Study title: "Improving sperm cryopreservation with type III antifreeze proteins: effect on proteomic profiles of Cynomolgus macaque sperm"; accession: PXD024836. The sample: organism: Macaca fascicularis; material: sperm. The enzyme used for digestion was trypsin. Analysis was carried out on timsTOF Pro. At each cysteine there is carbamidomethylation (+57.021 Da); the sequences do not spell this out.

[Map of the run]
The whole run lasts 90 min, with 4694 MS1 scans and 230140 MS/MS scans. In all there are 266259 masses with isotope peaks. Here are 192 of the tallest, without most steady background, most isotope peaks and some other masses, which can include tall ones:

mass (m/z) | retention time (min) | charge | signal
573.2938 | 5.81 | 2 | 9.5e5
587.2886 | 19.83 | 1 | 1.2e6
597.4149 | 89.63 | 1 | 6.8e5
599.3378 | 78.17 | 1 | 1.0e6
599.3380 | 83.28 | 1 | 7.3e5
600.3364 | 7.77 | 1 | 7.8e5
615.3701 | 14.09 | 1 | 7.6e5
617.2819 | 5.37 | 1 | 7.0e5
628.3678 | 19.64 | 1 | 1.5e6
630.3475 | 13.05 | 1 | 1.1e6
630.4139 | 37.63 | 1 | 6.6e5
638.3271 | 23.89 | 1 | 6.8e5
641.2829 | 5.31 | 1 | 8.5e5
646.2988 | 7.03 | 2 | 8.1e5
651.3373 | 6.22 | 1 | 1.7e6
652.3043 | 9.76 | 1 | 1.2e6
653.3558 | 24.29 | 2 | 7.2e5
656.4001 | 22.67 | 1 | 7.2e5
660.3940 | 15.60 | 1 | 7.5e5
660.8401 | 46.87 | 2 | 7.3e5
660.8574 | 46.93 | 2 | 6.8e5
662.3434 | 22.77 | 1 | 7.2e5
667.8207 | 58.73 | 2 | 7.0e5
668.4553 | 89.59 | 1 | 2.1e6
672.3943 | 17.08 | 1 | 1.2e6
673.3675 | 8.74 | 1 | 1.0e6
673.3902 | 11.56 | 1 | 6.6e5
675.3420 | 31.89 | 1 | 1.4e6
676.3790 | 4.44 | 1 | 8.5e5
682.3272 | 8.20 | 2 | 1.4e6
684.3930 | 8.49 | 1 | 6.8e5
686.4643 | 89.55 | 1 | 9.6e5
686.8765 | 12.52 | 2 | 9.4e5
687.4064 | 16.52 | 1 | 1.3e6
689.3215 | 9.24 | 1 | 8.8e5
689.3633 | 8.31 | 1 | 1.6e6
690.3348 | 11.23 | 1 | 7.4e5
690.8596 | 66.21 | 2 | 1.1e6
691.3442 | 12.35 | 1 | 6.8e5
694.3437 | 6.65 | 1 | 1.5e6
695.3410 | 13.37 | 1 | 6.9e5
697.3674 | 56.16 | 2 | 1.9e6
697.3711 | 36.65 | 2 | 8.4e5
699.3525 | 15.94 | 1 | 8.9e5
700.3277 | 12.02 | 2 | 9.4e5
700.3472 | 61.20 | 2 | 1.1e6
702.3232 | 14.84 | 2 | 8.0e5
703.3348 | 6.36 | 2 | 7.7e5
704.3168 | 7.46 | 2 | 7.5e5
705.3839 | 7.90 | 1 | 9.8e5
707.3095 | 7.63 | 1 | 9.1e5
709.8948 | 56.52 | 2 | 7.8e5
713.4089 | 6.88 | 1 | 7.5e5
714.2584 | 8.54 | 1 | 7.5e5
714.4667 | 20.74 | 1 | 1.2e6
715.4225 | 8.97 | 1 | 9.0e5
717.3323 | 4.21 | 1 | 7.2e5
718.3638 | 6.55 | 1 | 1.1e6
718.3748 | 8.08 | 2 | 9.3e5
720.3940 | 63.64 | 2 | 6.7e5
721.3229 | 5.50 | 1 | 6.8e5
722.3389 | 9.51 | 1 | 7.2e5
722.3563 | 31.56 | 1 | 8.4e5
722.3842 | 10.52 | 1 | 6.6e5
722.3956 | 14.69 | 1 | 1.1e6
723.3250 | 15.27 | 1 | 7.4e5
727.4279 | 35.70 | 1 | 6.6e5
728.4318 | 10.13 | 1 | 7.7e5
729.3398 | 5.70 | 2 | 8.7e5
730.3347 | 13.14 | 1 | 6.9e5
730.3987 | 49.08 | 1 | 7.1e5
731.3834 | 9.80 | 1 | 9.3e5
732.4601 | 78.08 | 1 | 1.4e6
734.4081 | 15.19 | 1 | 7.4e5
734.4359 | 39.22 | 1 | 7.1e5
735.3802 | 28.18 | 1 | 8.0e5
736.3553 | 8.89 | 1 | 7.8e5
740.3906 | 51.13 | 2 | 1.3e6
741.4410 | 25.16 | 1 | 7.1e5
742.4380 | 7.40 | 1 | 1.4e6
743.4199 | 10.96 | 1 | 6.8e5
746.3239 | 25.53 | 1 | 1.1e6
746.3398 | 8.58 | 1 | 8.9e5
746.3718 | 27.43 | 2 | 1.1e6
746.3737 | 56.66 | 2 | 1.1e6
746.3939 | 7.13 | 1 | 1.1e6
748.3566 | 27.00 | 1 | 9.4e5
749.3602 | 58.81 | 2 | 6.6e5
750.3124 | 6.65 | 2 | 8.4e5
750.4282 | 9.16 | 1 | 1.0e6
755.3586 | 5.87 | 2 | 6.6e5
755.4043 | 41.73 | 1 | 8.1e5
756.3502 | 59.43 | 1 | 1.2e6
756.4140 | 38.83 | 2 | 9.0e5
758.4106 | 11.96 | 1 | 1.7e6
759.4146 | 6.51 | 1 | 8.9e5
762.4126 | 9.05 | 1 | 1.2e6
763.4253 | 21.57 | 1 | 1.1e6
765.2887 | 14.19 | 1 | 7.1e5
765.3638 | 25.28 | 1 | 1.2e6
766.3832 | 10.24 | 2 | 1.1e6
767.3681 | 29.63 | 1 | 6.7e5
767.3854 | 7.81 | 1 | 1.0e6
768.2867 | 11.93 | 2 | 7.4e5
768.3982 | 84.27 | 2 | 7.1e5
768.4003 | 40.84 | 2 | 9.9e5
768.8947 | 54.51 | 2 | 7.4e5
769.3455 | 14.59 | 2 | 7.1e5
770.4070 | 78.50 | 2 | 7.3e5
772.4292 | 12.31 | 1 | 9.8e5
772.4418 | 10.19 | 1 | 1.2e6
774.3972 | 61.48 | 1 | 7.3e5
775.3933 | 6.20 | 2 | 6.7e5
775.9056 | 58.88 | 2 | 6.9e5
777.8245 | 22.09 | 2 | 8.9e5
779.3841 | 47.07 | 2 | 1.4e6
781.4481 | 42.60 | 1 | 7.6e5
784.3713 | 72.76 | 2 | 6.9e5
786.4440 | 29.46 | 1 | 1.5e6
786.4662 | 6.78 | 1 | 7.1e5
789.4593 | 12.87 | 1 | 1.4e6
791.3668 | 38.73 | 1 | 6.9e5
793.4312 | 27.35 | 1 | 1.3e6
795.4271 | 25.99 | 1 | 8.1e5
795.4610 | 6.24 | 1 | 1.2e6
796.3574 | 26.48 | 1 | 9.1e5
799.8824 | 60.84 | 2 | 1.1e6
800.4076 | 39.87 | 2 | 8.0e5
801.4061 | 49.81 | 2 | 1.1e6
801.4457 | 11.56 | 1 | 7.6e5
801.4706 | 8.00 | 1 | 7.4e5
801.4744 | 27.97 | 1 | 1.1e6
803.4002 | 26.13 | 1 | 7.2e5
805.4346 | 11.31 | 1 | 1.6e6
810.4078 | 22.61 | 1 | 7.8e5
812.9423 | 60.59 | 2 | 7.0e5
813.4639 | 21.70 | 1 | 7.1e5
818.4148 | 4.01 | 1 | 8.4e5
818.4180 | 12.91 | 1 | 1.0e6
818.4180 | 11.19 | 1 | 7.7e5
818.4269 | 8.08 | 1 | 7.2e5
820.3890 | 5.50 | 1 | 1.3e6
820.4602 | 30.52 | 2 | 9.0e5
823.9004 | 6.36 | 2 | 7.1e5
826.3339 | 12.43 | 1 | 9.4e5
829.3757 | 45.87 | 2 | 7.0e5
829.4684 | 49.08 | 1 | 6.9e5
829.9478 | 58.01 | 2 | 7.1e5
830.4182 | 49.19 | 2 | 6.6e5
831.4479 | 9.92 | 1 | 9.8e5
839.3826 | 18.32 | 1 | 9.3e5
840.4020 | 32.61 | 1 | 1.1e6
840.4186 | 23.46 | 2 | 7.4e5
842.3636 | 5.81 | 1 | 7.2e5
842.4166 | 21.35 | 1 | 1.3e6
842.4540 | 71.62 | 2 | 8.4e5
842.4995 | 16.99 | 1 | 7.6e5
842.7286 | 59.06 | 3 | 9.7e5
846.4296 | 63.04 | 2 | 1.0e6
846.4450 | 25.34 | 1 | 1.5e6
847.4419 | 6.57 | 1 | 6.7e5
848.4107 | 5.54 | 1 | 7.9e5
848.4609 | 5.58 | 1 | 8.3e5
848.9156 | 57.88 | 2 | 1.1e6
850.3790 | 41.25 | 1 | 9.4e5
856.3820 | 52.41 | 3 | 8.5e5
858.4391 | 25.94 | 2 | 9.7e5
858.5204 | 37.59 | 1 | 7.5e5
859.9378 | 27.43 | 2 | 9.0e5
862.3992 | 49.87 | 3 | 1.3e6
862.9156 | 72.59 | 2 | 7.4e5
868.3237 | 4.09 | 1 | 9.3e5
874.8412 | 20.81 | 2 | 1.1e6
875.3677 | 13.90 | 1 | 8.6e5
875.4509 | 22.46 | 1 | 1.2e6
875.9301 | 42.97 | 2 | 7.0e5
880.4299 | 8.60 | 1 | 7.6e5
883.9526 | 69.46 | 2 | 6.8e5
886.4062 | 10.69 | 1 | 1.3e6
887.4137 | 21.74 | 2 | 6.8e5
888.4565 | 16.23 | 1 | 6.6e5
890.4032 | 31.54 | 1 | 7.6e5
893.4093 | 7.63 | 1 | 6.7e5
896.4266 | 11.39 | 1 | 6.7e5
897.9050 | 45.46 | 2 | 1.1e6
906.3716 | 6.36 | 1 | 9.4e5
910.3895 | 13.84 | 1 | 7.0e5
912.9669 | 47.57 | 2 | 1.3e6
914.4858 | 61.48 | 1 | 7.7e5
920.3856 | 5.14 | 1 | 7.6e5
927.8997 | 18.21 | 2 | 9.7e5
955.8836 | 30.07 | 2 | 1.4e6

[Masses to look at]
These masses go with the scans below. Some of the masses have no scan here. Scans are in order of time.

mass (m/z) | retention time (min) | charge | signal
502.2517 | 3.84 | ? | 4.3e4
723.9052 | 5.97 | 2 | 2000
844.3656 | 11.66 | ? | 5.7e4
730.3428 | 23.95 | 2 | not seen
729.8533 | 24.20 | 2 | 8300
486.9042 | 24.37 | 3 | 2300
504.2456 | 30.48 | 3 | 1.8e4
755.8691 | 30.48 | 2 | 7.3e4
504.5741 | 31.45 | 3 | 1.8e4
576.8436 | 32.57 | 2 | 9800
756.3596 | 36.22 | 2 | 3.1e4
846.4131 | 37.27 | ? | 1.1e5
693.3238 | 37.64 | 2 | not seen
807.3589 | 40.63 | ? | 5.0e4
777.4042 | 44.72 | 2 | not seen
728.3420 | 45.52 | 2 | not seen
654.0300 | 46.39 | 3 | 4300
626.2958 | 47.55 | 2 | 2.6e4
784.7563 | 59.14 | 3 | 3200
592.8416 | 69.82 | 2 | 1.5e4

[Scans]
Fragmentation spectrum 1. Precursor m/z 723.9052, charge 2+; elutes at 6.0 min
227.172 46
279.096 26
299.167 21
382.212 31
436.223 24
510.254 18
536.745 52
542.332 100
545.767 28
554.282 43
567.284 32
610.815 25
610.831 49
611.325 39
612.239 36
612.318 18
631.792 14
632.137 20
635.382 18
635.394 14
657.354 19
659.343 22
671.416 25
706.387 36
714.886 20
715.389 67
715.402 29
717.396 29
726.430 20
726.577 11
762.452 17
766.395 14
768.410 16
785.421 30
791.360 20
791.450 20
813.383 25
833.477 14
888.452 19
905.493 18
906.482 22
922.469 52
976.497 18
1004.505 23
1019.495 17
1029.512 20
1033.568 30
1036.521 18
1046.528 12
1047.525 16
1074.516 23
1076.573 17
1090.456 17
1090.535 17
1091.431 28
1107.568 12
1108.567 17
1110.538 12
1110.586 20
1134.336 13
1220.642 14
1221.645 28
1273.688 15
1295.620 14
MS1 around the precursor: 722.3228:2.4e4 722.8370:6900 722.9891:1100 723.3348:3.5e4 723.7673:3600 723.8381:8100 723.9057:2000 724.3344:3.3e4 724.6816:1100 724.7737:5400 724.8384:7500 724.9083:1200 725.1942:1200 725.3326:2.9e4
Potential peptides:
- LILANHQDKPAAR (near certain)
Labelled peaks: b2+ 227.172, internal LAN 299.167, internal LANH 436.223, y9-NH3++ 510.254, y5+ 542.332, y10-NH3++ 545.767, y10++ 554.282, y11++ 610.831, y6+ 657.354, parent-NH3++ 715.402, y7-NH3+ 768.410, y7+ 785.421, b8-NH3+ 888.452, b8+ 905.493, y8+ 922.469, y9-NH3+ 1019.495, b9+ 1033.568, y9+ 1036.521, y10-NH3+ 1090.535, y10+ 1107.568, y11+ 1220.642

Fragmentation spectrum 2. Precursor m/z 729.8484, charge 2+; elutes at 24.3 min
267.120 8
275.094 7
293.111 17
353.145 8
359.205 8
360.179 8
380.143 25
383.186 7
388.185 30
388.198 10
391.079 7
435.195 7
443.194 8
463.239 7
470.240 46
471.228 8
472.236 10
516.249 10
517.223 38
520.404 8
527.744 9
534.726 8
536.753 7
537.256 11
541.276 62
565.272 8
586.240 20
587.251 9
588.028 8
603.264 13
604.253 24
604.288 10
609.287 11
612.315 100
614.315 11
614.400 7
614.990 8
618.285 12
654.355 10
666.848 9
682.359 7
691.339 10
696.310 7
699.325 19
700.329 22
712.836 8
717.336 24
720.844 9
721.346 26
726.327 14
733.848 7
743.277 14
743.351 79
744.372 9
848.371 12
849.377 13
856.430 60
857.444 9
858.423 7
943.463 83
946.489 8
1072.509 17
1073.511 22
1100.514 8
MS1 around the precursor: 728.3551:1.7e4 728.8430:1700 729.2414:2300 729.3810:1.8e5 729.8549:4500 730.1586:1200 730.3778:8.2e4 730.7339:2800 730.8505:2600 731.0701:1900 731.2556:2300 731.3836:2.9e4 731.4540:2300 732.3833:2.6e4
Potential peptides: not identified

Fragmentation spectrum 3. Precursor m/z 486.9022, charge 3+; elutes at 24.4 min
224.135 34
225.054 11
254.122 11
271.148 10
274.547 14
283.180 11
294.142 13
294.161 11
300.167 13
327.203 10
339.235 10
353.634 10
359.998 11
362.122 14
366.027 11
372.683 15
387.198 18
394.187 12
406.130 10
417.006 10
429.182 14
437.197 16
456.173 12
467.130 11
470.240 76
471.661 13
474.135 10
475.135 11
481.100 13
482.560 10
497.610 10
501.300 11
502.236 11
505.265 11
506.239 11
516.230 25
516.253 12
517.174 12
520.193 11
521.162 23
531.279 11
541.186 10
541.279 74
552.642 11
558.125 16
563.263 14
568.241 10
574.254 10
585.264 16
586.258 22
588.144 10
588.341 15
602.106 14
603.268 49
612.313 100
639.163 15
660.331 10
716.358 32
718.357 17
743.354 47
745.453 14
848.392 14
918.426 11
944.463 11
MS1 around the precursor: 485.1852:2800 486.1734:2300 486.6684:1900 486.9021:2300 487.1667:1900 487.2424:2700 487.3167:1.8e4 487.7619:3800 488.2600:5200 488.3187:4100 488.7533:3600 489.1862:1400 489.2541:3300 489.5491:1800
Potential peptides:
- QLYES[-18.0106]LMAAHASR (toss-up)
- QLYE[-18.0106]SLMAAHASR (long shot)
The site of the modification is ambiguous.
Labelled peaks for the leading candidate: b2-H2O+ 224.135, y5++ 271.148, b3-H2O+ 387.198, y4+ 470.240, b4-H2O+ 516.230, y5+ 541.279, b5-H2O+ 585.264, b5+ 603.268, y6+ 612.313, b6+ 716.358, y7+ 743.354, b8+ 918.426

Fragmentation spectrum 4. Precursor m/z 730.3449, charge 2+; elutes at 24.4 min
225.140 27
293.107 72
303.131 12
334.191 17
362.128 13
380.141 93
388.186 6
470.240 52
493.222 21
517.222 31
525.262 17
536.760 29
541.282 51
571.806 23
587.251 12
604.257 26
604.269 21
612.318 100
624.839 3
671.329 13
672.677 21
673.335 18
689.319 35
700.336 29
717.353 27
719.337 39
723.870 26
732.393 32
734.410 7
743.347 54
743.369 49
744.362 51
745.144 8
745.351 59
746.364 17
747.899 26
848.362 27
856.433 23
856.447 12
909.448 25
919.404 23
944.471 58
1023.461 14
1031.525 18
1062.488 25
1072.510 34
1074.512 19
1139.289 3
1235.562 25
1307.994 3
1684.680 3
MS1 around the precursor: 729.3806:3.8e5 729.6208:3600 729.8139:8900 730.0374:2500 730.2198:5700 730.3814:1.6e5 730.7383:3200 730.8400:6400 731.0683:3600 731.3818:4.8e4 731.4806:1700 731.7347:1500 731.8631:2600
Potential peptides:
- [-17.0265]-QLYESLMAAHASR (near certain)
Labelled peaks: internal YES 380.141, b3+ 388.186, y4+ 470.240, b4+ 517.222, y10++ 536.760, y5+ 541.282, b5+ 604.257, y6+ 612.318, b6+ 717.353, y7+ 743.369, y8+ 856.447, b8+ 919.404, y10+ 1072.510, y11+ 1235.562

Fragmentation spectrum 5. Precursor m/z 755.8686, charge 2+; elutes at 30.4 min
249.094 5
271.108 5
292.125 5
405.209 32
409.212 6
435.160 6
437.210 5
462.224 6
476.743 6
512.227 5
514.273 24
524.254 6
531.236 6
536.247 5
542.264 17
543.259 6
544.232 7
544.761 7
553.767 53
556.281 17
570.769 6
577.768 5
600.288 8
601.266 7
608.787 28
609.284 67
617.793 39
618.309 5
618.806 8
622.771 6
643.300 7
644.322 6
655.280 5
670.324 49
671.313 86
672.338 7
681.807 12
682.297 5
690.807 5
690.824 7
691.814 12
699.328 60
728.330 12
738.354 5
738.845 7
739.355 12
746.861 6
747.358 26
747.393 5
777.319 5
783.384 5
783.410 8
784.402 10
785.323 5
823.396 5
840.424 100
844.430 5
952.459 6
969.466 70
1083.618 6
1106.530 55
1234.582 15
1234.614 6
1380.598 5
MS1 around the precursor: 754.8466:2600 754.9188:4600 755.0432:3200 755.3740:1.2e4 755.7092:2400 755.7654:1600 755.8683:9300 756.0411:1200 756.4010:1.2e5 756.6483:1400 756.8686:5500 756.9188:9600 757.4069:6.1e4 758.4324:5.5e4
Potential peptides:
- IYQHEGINSFFR (near certain)
Labelled peaks: internal YQ 292.125, b3+ 405.209, internal HEGI 437.210, a4+ 514.273, b4-H2O+ 524.254, b4+ 542.264, y9-H2O++ 544.761, y9++ 553.767, y4+ 556.281, y10-H2O++ 608.787, y10-NH3++ 609.284, y10++ 617.793, y5+ 670.324, b5+ 671.313, y11-NH3++ 690.824, y11++ 699.328, b6+ 728.330, parent-H2O++ 746.861, parent-NH3++ 747.358, y6+ 783.410, b7-H2O+ 823.396, y7+ 840.424, y8-NH3+ 952.459, y8+ 969.466, y9+ 1106.530, y10+ 1234.582, y11-NH3+ 1380.598

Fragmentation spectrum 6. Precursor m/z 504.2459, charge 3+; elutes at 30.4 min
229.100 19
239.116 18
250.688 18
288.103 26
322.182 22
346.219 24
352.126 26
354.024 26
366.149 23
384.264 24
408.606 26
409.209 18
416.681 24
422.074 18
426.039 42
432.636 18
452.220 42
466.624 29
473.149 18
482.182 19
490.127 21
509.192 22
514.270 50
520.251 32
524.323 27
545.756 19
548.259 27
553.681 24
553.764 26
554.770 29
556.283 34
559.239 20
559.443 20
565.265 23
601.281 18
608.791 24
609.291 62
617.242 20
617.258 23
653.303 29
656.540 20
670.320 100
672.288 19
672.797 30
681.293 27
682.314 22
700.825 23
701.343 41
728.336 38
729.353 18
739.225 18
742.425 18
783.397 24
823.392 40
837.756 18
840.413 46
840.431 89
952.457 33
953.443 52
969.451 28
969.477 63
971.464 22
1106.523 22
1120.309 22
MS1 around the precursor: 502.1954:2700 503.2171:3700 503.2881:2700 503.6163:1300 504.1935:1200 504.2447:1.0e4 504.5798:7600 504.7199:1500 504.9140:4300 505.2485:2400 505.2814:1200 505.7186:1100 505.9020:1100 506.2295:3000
The same neutral mass as scan 5, in a different charge state and at about the same time. The peaks in common include that scan's b6+, y4+, y5+, y6+, y7+, y8+, y9+ and y9++.
Potential peptides:
- IYQHEGINSFFR (near certain)
Labelled peaks: y2+ 322.182, y3-NH3+ 452.220, y9++ 553.764, y4+ 556.283, y10-H2O++ 608.791, y10-NH3++ 609.291, b5-H2O+ 653.303, y5+ 670.320, b6+ 728.336, y6+ 783.397, b7-H2O+ 823.392, y7+ 840.431, y8-NH3+ 952.457, y8+ 969.477, y9+ 1106.523

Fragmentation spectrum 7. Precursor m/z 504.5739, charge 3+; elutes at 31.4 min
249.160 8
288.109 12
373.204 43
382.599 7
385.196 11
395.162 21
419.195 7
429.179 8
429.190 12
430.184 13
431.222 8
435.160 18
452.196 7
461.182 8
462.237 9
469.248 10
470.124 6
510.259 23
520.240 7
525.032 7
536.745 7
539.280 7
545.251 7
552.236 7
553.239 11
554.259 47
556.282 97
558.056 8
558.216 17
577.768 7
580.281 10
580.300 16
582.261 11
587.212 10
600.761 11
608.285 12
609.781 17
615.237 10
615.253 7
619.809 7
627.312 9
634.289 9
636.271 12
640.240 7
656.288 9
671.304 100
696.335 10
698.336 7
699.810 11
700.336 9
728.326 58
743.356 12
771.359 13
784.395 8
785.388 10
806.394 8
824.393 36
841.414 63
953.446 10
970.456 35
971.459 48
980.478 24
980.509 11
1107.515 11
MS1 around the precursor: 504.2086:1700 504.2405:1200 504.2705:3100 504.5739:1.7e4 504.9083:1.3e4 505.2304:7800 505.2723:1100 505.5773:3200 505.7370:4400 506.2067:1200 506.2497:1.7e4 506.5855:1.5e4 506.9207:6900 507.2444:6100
Against scan 5, the neutral mass is about 0.98 Da heavier. Shared peaks include that scan's b5+, b6+ and y4+. Moved by the same mass, divided by the ion's charge: that scan's y6+ to 784.395, y8+ to 970.456, y9+ to 1107.515, y9++ to 554.259, y11++ to 699.810.
Potential peptides:
- IYQHEGIN[+0.9840]SFFR (near certain)
Labelled peaks: a2+ 249.160, internal QHE 395.162, y3+ 469.248, y9-H2O++ 545.251, y9++ 554.259, y4+ 556.282, y10-NH3++ 609.781, b5+ 671.304, y11++ 699.810, a6+ 700.336, b6+ 728.326, y6+ 784.395, b7-NH3+ 824.393, b7+ 841.414, y8-NH3+ 953.446, y8+ 970.456, y9+ 1107.515

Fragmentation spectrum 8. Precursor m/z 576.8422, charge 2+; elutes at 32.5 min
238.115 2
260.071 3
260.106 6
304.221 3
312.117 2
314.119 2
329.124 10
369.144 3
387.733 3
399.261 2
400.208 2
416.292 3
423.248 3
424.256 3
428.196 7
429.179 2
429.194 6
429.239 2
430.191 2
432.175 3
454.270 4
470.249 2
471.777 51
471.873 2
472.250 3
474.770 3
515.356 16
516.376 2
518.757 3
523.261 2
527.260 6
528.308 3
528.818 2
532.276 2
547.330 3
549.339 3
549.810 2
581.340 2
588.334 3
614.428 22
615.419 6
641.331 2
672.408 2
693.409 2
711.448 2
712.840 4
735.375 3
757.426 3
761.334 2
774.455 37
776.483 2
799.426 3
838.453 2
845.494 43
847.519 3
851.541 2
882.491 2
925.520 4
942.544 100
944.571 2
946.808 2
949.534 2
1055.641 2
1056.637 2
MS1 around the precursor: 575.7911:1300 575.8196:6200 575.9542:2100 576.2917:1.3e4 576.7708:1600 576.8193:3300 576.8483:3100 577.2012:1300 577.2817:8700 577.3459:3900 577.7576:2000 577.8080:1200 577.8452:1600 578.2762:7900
Potential peptides:
- PIPACVVLKR (near certain)
Labelled peaks: internal PAC 329.124, y6++ 387.733, y3-NH3+ 399.261, y3+ 416.292, y7++ 423.248, y8++ 471.777, internal CVVL 472.250, y4+ 515.356, internal PACVV 527.260, y9++ 528.308, y5+ 614.428, y6-NH3+ 757.426, y6+ 774.455, y7+ 845.494, y8-NH3+ 925.520, y8+ 942.544, y9+ 1055.641, y9+ iso1 1056.637

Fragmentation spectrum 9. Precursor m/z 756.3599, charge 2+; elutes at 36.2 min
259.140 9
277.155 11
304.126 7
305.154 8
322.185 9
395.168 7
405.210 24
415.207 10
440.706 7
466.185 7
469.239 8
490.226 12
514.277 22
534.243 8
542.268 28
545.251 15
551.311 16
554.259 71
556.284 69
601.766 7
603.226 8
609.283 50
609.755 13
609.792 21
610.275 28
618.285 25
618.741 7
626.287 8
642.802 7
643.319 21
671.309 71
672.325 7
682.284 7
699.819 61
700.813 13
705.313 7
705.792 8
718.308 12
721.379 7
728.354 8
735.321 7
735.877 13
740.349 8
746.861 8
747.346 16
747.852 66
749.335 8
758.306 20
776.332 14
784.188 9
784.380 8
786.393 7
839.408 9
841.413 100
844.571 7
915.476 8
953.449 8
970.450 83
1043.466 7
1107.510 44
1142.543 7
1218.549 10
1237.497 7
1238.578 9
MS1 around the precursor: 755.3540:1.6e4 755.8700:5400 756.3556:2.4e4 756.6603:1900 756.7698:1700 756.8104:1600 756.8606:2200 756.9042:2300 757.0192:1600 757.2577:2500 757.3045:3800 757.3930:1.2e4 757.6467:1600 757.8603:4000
Same neutral mass as scan 7, at another charge, but 5 min later. Shared peaks include scan 7's b5+, b7+, y4+, y8+, y9+, y9++ and y11++.
Potential peptides:
- IYQHEGIN[+0.9840]SFFR (near certain)
Labelled peaks: b2-H2O+ 259.140, b2+ 277.155, y2+ 322.185, b3+ 405.210, b4+ 542.268, y9-H2O++ 545.251, y9++ 554.259, y4+ 556.284, y10-H2O++ 609.283, y10++ 618.285, a5+ 643.319, b5+ 671.309, y11++ 699.819, parent-NH3++ 747.852, b7+ 841.413, y8+ 970.450, b9+ 1043.466, y9+ 1107.510, y10-NH3+ 1218.549

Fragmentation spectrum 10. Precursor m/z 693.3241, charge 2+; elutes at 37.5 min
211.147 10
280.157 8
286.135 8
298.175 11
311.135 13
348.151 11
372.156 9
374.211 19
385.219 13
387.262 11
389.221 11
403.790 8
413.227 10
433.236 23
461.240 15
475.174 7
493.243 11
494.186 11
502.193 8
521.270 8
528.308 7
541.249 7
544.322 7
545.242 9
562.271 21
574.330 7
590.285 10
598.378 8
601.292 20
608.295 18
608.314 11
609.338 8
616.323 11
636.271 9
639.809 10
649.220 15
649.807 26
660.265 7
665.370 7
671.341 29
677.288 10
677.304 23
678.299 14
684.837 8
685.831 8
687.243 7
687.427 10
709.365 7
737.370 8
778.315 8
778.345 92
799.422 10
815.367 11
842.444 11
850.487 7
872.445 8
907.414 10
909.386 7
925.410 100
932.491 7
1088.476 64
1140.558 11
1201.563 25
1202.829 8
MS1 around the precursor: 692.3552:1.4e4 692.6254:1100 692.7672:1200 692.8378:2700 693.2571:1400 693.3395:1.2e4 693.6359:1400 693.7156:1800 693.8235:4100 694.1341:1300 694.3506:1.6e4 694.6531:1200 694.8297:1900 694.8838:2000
Potential peptides:
- SPLYFTDCNLR (toss-up)
- SPIYFTDCNLR (toss-up)
I/L variants: identical fragment masses.
Labelled peaks for the leading candidate: b3+ 298.175, y3-NH3+ 385.219, b4+ 461.240, internal PLYF 521.270, y4-NH3+ 545.242, y4+ 562.271, y9++ 601.292, b5+ 608.314, y10++ 649.807, y5-NH3+ 660.265, y5+ 677.304, b6+ 709.365, y6+ 778.345, y7-H2O+ 907.414, y7+ 925.410, y8+ 1088.476, y9+ 1201.563

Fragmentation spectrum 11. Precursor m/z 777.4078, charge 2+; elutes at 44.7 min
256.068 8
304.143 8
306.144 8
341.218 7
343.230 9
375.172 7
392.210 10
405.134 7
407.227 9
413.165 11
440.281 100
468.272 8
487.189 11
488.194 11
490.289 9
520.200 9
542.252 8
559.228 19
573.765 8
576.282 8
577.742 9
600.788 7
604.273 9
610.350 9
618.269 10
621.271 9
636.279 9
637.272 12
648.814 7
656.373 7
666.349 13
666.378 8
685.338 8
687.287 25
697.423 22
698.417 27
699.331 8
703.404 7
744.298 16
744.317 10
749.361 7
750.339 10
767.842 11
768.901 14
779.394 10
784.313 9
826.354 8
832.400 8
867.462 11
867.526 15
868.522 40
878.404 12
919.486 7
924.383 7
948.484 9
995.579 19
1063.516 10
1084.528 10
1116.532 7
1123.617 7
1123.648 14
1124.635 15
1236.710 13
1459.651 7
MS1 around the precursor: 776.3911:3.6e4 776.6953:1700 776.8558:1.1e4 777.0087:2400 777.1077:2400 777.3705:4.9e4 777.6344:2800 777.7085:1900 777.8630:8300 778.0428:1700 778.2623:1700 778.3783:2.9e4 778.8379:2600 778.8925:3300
Potential peptides:
- DSDLGAQGLGSLPPVK (near certain)
Labelled peaks: y3+ 343.230, b4-H2O+ 413.165, y4+ 440.281, b5+ 488.194, b6+ 559.228, y13-NH3++ 610.350, b7+ 687.287, y7+ 697.423, b8+ 744.317, parent-NH3++ 768.901, y9+ 867.526, y10+ 995.579, y12+ 1123.648, y13+ 1236.710

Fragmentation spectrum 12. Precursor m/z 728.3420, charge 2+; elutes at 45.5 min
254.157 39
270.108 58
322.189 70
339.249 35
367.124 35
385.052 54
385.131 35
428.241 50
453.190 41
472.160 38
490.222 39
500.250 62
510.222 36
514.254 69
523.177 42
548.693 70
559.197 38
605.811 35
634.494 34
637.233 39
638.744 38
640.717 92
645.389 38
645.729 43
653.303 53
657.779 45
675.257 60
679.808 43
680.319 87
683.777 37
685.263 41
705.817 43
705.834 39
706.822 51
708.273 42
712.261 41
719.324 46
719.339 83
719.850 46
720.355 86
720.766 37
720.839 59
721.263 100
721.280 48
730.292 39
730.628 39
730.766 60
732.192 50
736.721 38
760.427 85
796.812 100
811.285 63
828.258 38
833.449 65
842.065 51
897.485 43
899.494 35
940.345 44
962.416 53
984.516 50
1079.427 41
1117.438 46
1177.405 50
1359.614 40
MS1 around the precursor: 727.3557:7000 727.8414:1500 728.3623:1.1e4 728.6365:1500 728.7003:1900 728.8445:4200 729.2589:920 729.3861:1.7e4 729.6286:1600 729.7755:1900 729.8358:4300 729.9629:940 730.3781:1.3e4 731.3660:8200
Potential peptides:
- PGDDSSHDLMLLR (near certain)
Labelled peaks: b3+ 270.108, b4-H2O+ 367.124, b4+ 385.131, b5+ 472.160, b6+ 559.197, y12++ 679.808, parent-H2O++ 719.339, y6+ 760.427, b8+ 811.285, y7+ 897.485, y8+ 984.516

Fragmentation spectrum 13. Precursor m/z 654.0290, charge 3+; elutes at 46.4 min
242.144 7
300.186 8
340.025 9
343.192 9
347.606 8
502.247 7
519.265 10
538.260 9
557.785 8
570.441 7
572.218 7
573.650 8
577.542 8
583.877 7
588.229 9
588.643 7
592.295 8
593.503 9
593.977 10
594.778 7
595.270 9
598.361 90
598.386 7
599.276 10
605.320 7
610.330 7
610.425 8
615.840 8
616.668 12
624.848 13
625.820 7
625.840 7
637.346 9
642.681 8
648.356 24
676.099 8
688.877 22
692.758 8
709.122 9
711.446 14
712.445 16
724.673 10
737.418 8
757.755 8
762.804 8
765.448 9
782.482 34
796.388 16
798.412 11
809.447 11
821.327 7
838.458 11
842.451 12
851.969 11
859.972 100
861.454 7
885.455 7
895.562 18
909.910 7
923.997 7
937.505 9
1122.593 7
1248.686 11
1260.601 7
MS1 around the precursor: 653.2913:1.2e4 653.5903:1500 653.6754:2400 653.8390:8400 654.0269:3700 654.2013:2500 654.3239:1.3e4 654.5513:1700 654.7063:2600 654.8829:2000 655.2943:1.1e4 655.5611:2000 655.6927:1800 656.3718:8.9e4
Potential peptides:
- IQTQLQTDHLAIPVINR (near certain)
Labelled peaks: b2+ 242.144, b3+ 343.192, y15+++ 573.650, y5+ 598.361, y11-H2O++ 615.840, y11++ 624.848, parent-NH3+++ 648.356, y12++ 688.877, y6+ 711.446, y7-NH3+ 765.448, y7+ 782.482, y14++ 809.447, y15++ 859.972, y8+ 895.562, y16++ 923.997, y11+ 1248.686

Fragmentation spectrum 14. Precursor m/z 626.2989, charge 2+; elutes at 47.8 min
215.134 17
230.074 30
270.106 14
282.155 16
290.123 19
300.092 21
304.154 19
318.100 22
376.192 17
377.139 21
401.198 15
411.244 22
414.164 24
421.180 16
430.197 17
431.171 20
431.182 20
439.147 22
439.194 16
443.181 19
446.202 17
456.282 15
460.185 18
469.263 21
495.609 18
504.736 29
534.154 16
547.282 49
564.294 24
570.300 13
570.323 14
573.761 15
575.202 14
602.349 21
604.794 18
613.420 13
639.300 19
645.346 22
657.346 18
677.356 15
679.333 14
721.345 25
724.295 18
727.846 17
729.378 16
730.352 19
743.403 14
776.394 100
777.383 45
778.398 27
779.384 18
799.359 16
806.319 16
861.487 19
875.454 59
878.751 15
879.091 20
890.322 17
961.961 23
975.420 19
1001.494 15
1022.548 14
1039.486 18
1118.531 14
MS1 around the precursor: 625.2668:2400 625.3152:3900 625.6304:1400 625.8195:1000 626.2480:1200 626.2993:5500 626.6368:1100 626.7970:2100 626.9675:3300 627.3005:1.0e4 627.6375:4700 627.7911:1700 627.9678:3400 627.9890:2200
Potential peptides:
- NDFVMVLEER (very likely)
Labelled peaks: b2+ 230.074, y2+ 304.154, b3+ 377.139, y5+ 645.346, y6+ 776.394, y7+ 875.454

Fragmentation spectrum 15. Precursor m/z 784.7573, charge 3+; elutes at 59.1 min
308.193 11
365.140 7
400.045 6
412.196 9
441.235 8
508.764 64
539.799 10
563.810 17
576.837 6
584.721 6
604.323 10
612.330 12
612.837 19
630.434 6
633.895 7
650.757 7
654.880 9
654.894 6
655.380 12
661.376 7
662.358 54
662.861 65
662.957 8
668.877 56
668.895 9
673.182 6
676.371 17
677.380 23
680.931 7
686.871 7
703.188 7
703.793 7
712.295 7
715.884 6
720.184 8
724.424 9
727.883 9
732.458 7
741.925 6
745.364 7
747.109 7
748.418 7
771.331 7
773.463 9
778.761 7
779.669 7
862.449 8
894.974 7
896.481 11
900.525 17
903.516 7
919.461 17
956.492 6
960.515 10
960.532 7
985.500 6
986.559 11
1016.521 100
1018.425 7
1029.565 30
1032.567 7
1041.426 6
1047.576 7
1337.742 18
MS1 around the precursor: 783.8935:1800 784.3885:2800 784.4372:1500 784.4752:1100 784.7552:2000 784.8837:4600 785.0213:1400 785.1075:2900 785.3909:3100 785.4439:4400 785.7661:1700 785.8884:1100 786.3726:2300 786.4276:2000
Potential peptides:
- [+43.0058]-YVKKPLQEPPIPGWAGYLPR (long shot)
Labelled peaks: internal PPI 308.193, internal PGWA 412.196, y9++ 508.764, b9++ 563.810, y12++ 662.358, y12++ iso1 662.861, b11++ 668.877, y6+ 676.371, parent-H2O+++ 778.761, y7+ 862.449, b7+ 900.525, y9+ 1016.521, b8+ 1029.565

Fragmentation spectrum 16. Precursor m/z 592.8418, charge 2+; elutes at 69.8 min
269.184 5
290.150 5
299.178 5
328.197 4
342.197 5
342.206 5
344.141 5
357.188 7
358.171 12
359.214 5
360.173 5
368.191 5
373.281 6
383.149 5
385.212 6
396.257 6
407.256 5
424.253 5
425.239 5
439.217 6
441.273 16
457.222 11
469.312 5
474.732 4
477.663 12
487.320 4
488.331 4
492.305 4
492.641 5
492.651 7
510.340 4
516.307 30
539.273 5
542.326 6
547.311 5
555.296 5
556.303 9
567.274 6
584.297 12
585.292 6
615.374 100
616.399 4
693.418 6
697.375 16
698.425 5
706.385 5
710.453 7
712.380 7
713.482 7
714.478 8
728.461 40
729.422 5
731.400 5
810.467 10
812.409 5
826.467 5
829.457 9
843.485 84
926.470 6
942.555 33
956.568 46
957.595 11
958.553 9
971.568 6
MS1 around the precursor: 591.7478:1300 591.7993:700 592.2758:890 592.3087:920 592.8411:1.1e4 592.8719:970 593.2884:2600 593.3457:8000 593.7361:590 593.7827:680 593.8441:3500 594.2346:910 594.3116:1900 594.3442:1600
Potential peptides:
- DILDIGANILK (near certain)
Labelled peaks: b3+ 342.197, y3+ 373.281, b4-H2O+ 439.217, b4+ 457.222, y4-H2O+ 469.312, y4+ 487.320, y6+ 615.374, y7+ 728.461, b8+ 812.409, y8-NH3+ 826.467, y8+ 843.485, y9+ 956.568

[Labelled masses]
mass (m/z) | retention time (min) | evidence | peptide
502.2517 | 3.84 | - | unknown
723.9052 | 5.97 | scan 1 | LILANHQDKPAAR
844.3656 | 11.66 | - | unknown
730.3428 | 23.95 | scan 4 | [-17.0265]-QLYESLMAAHASR
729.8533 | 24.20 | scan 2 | unknown
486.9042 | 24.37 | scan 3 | QLYES[-18.0106]LMAAHASR (site uncertain)
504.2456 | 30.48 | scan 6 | IYQHEGINSFFR
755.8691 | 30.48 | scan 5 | IYQHEGINSFFR
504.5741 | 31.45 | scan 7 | IYQHEGIN[+0.9840]SFFR
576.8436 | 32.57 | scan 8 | PIPACVVLKR
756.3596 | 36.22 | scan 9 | IYQHEGIN[+0.9840]SFFR
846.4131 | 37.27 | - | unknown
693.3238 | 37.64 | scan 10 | SPLYFTDCNLR (I or L uncertain)
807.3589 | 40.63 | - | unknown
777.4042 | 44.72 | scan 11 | DSDLGAQGLGSLPPVK
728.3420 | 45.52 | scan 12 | PGDDSSHDLMLLR
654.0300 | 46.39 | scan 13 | IQTQLQTDHLAIPVINR
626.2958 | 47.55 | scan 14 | NDFVMVLEER
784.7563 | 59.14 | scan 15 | [+43.0058]-YVKKPLQEPPIPGWAGYLPR (only a guess)
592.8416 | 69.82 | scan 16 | DILDIGANILK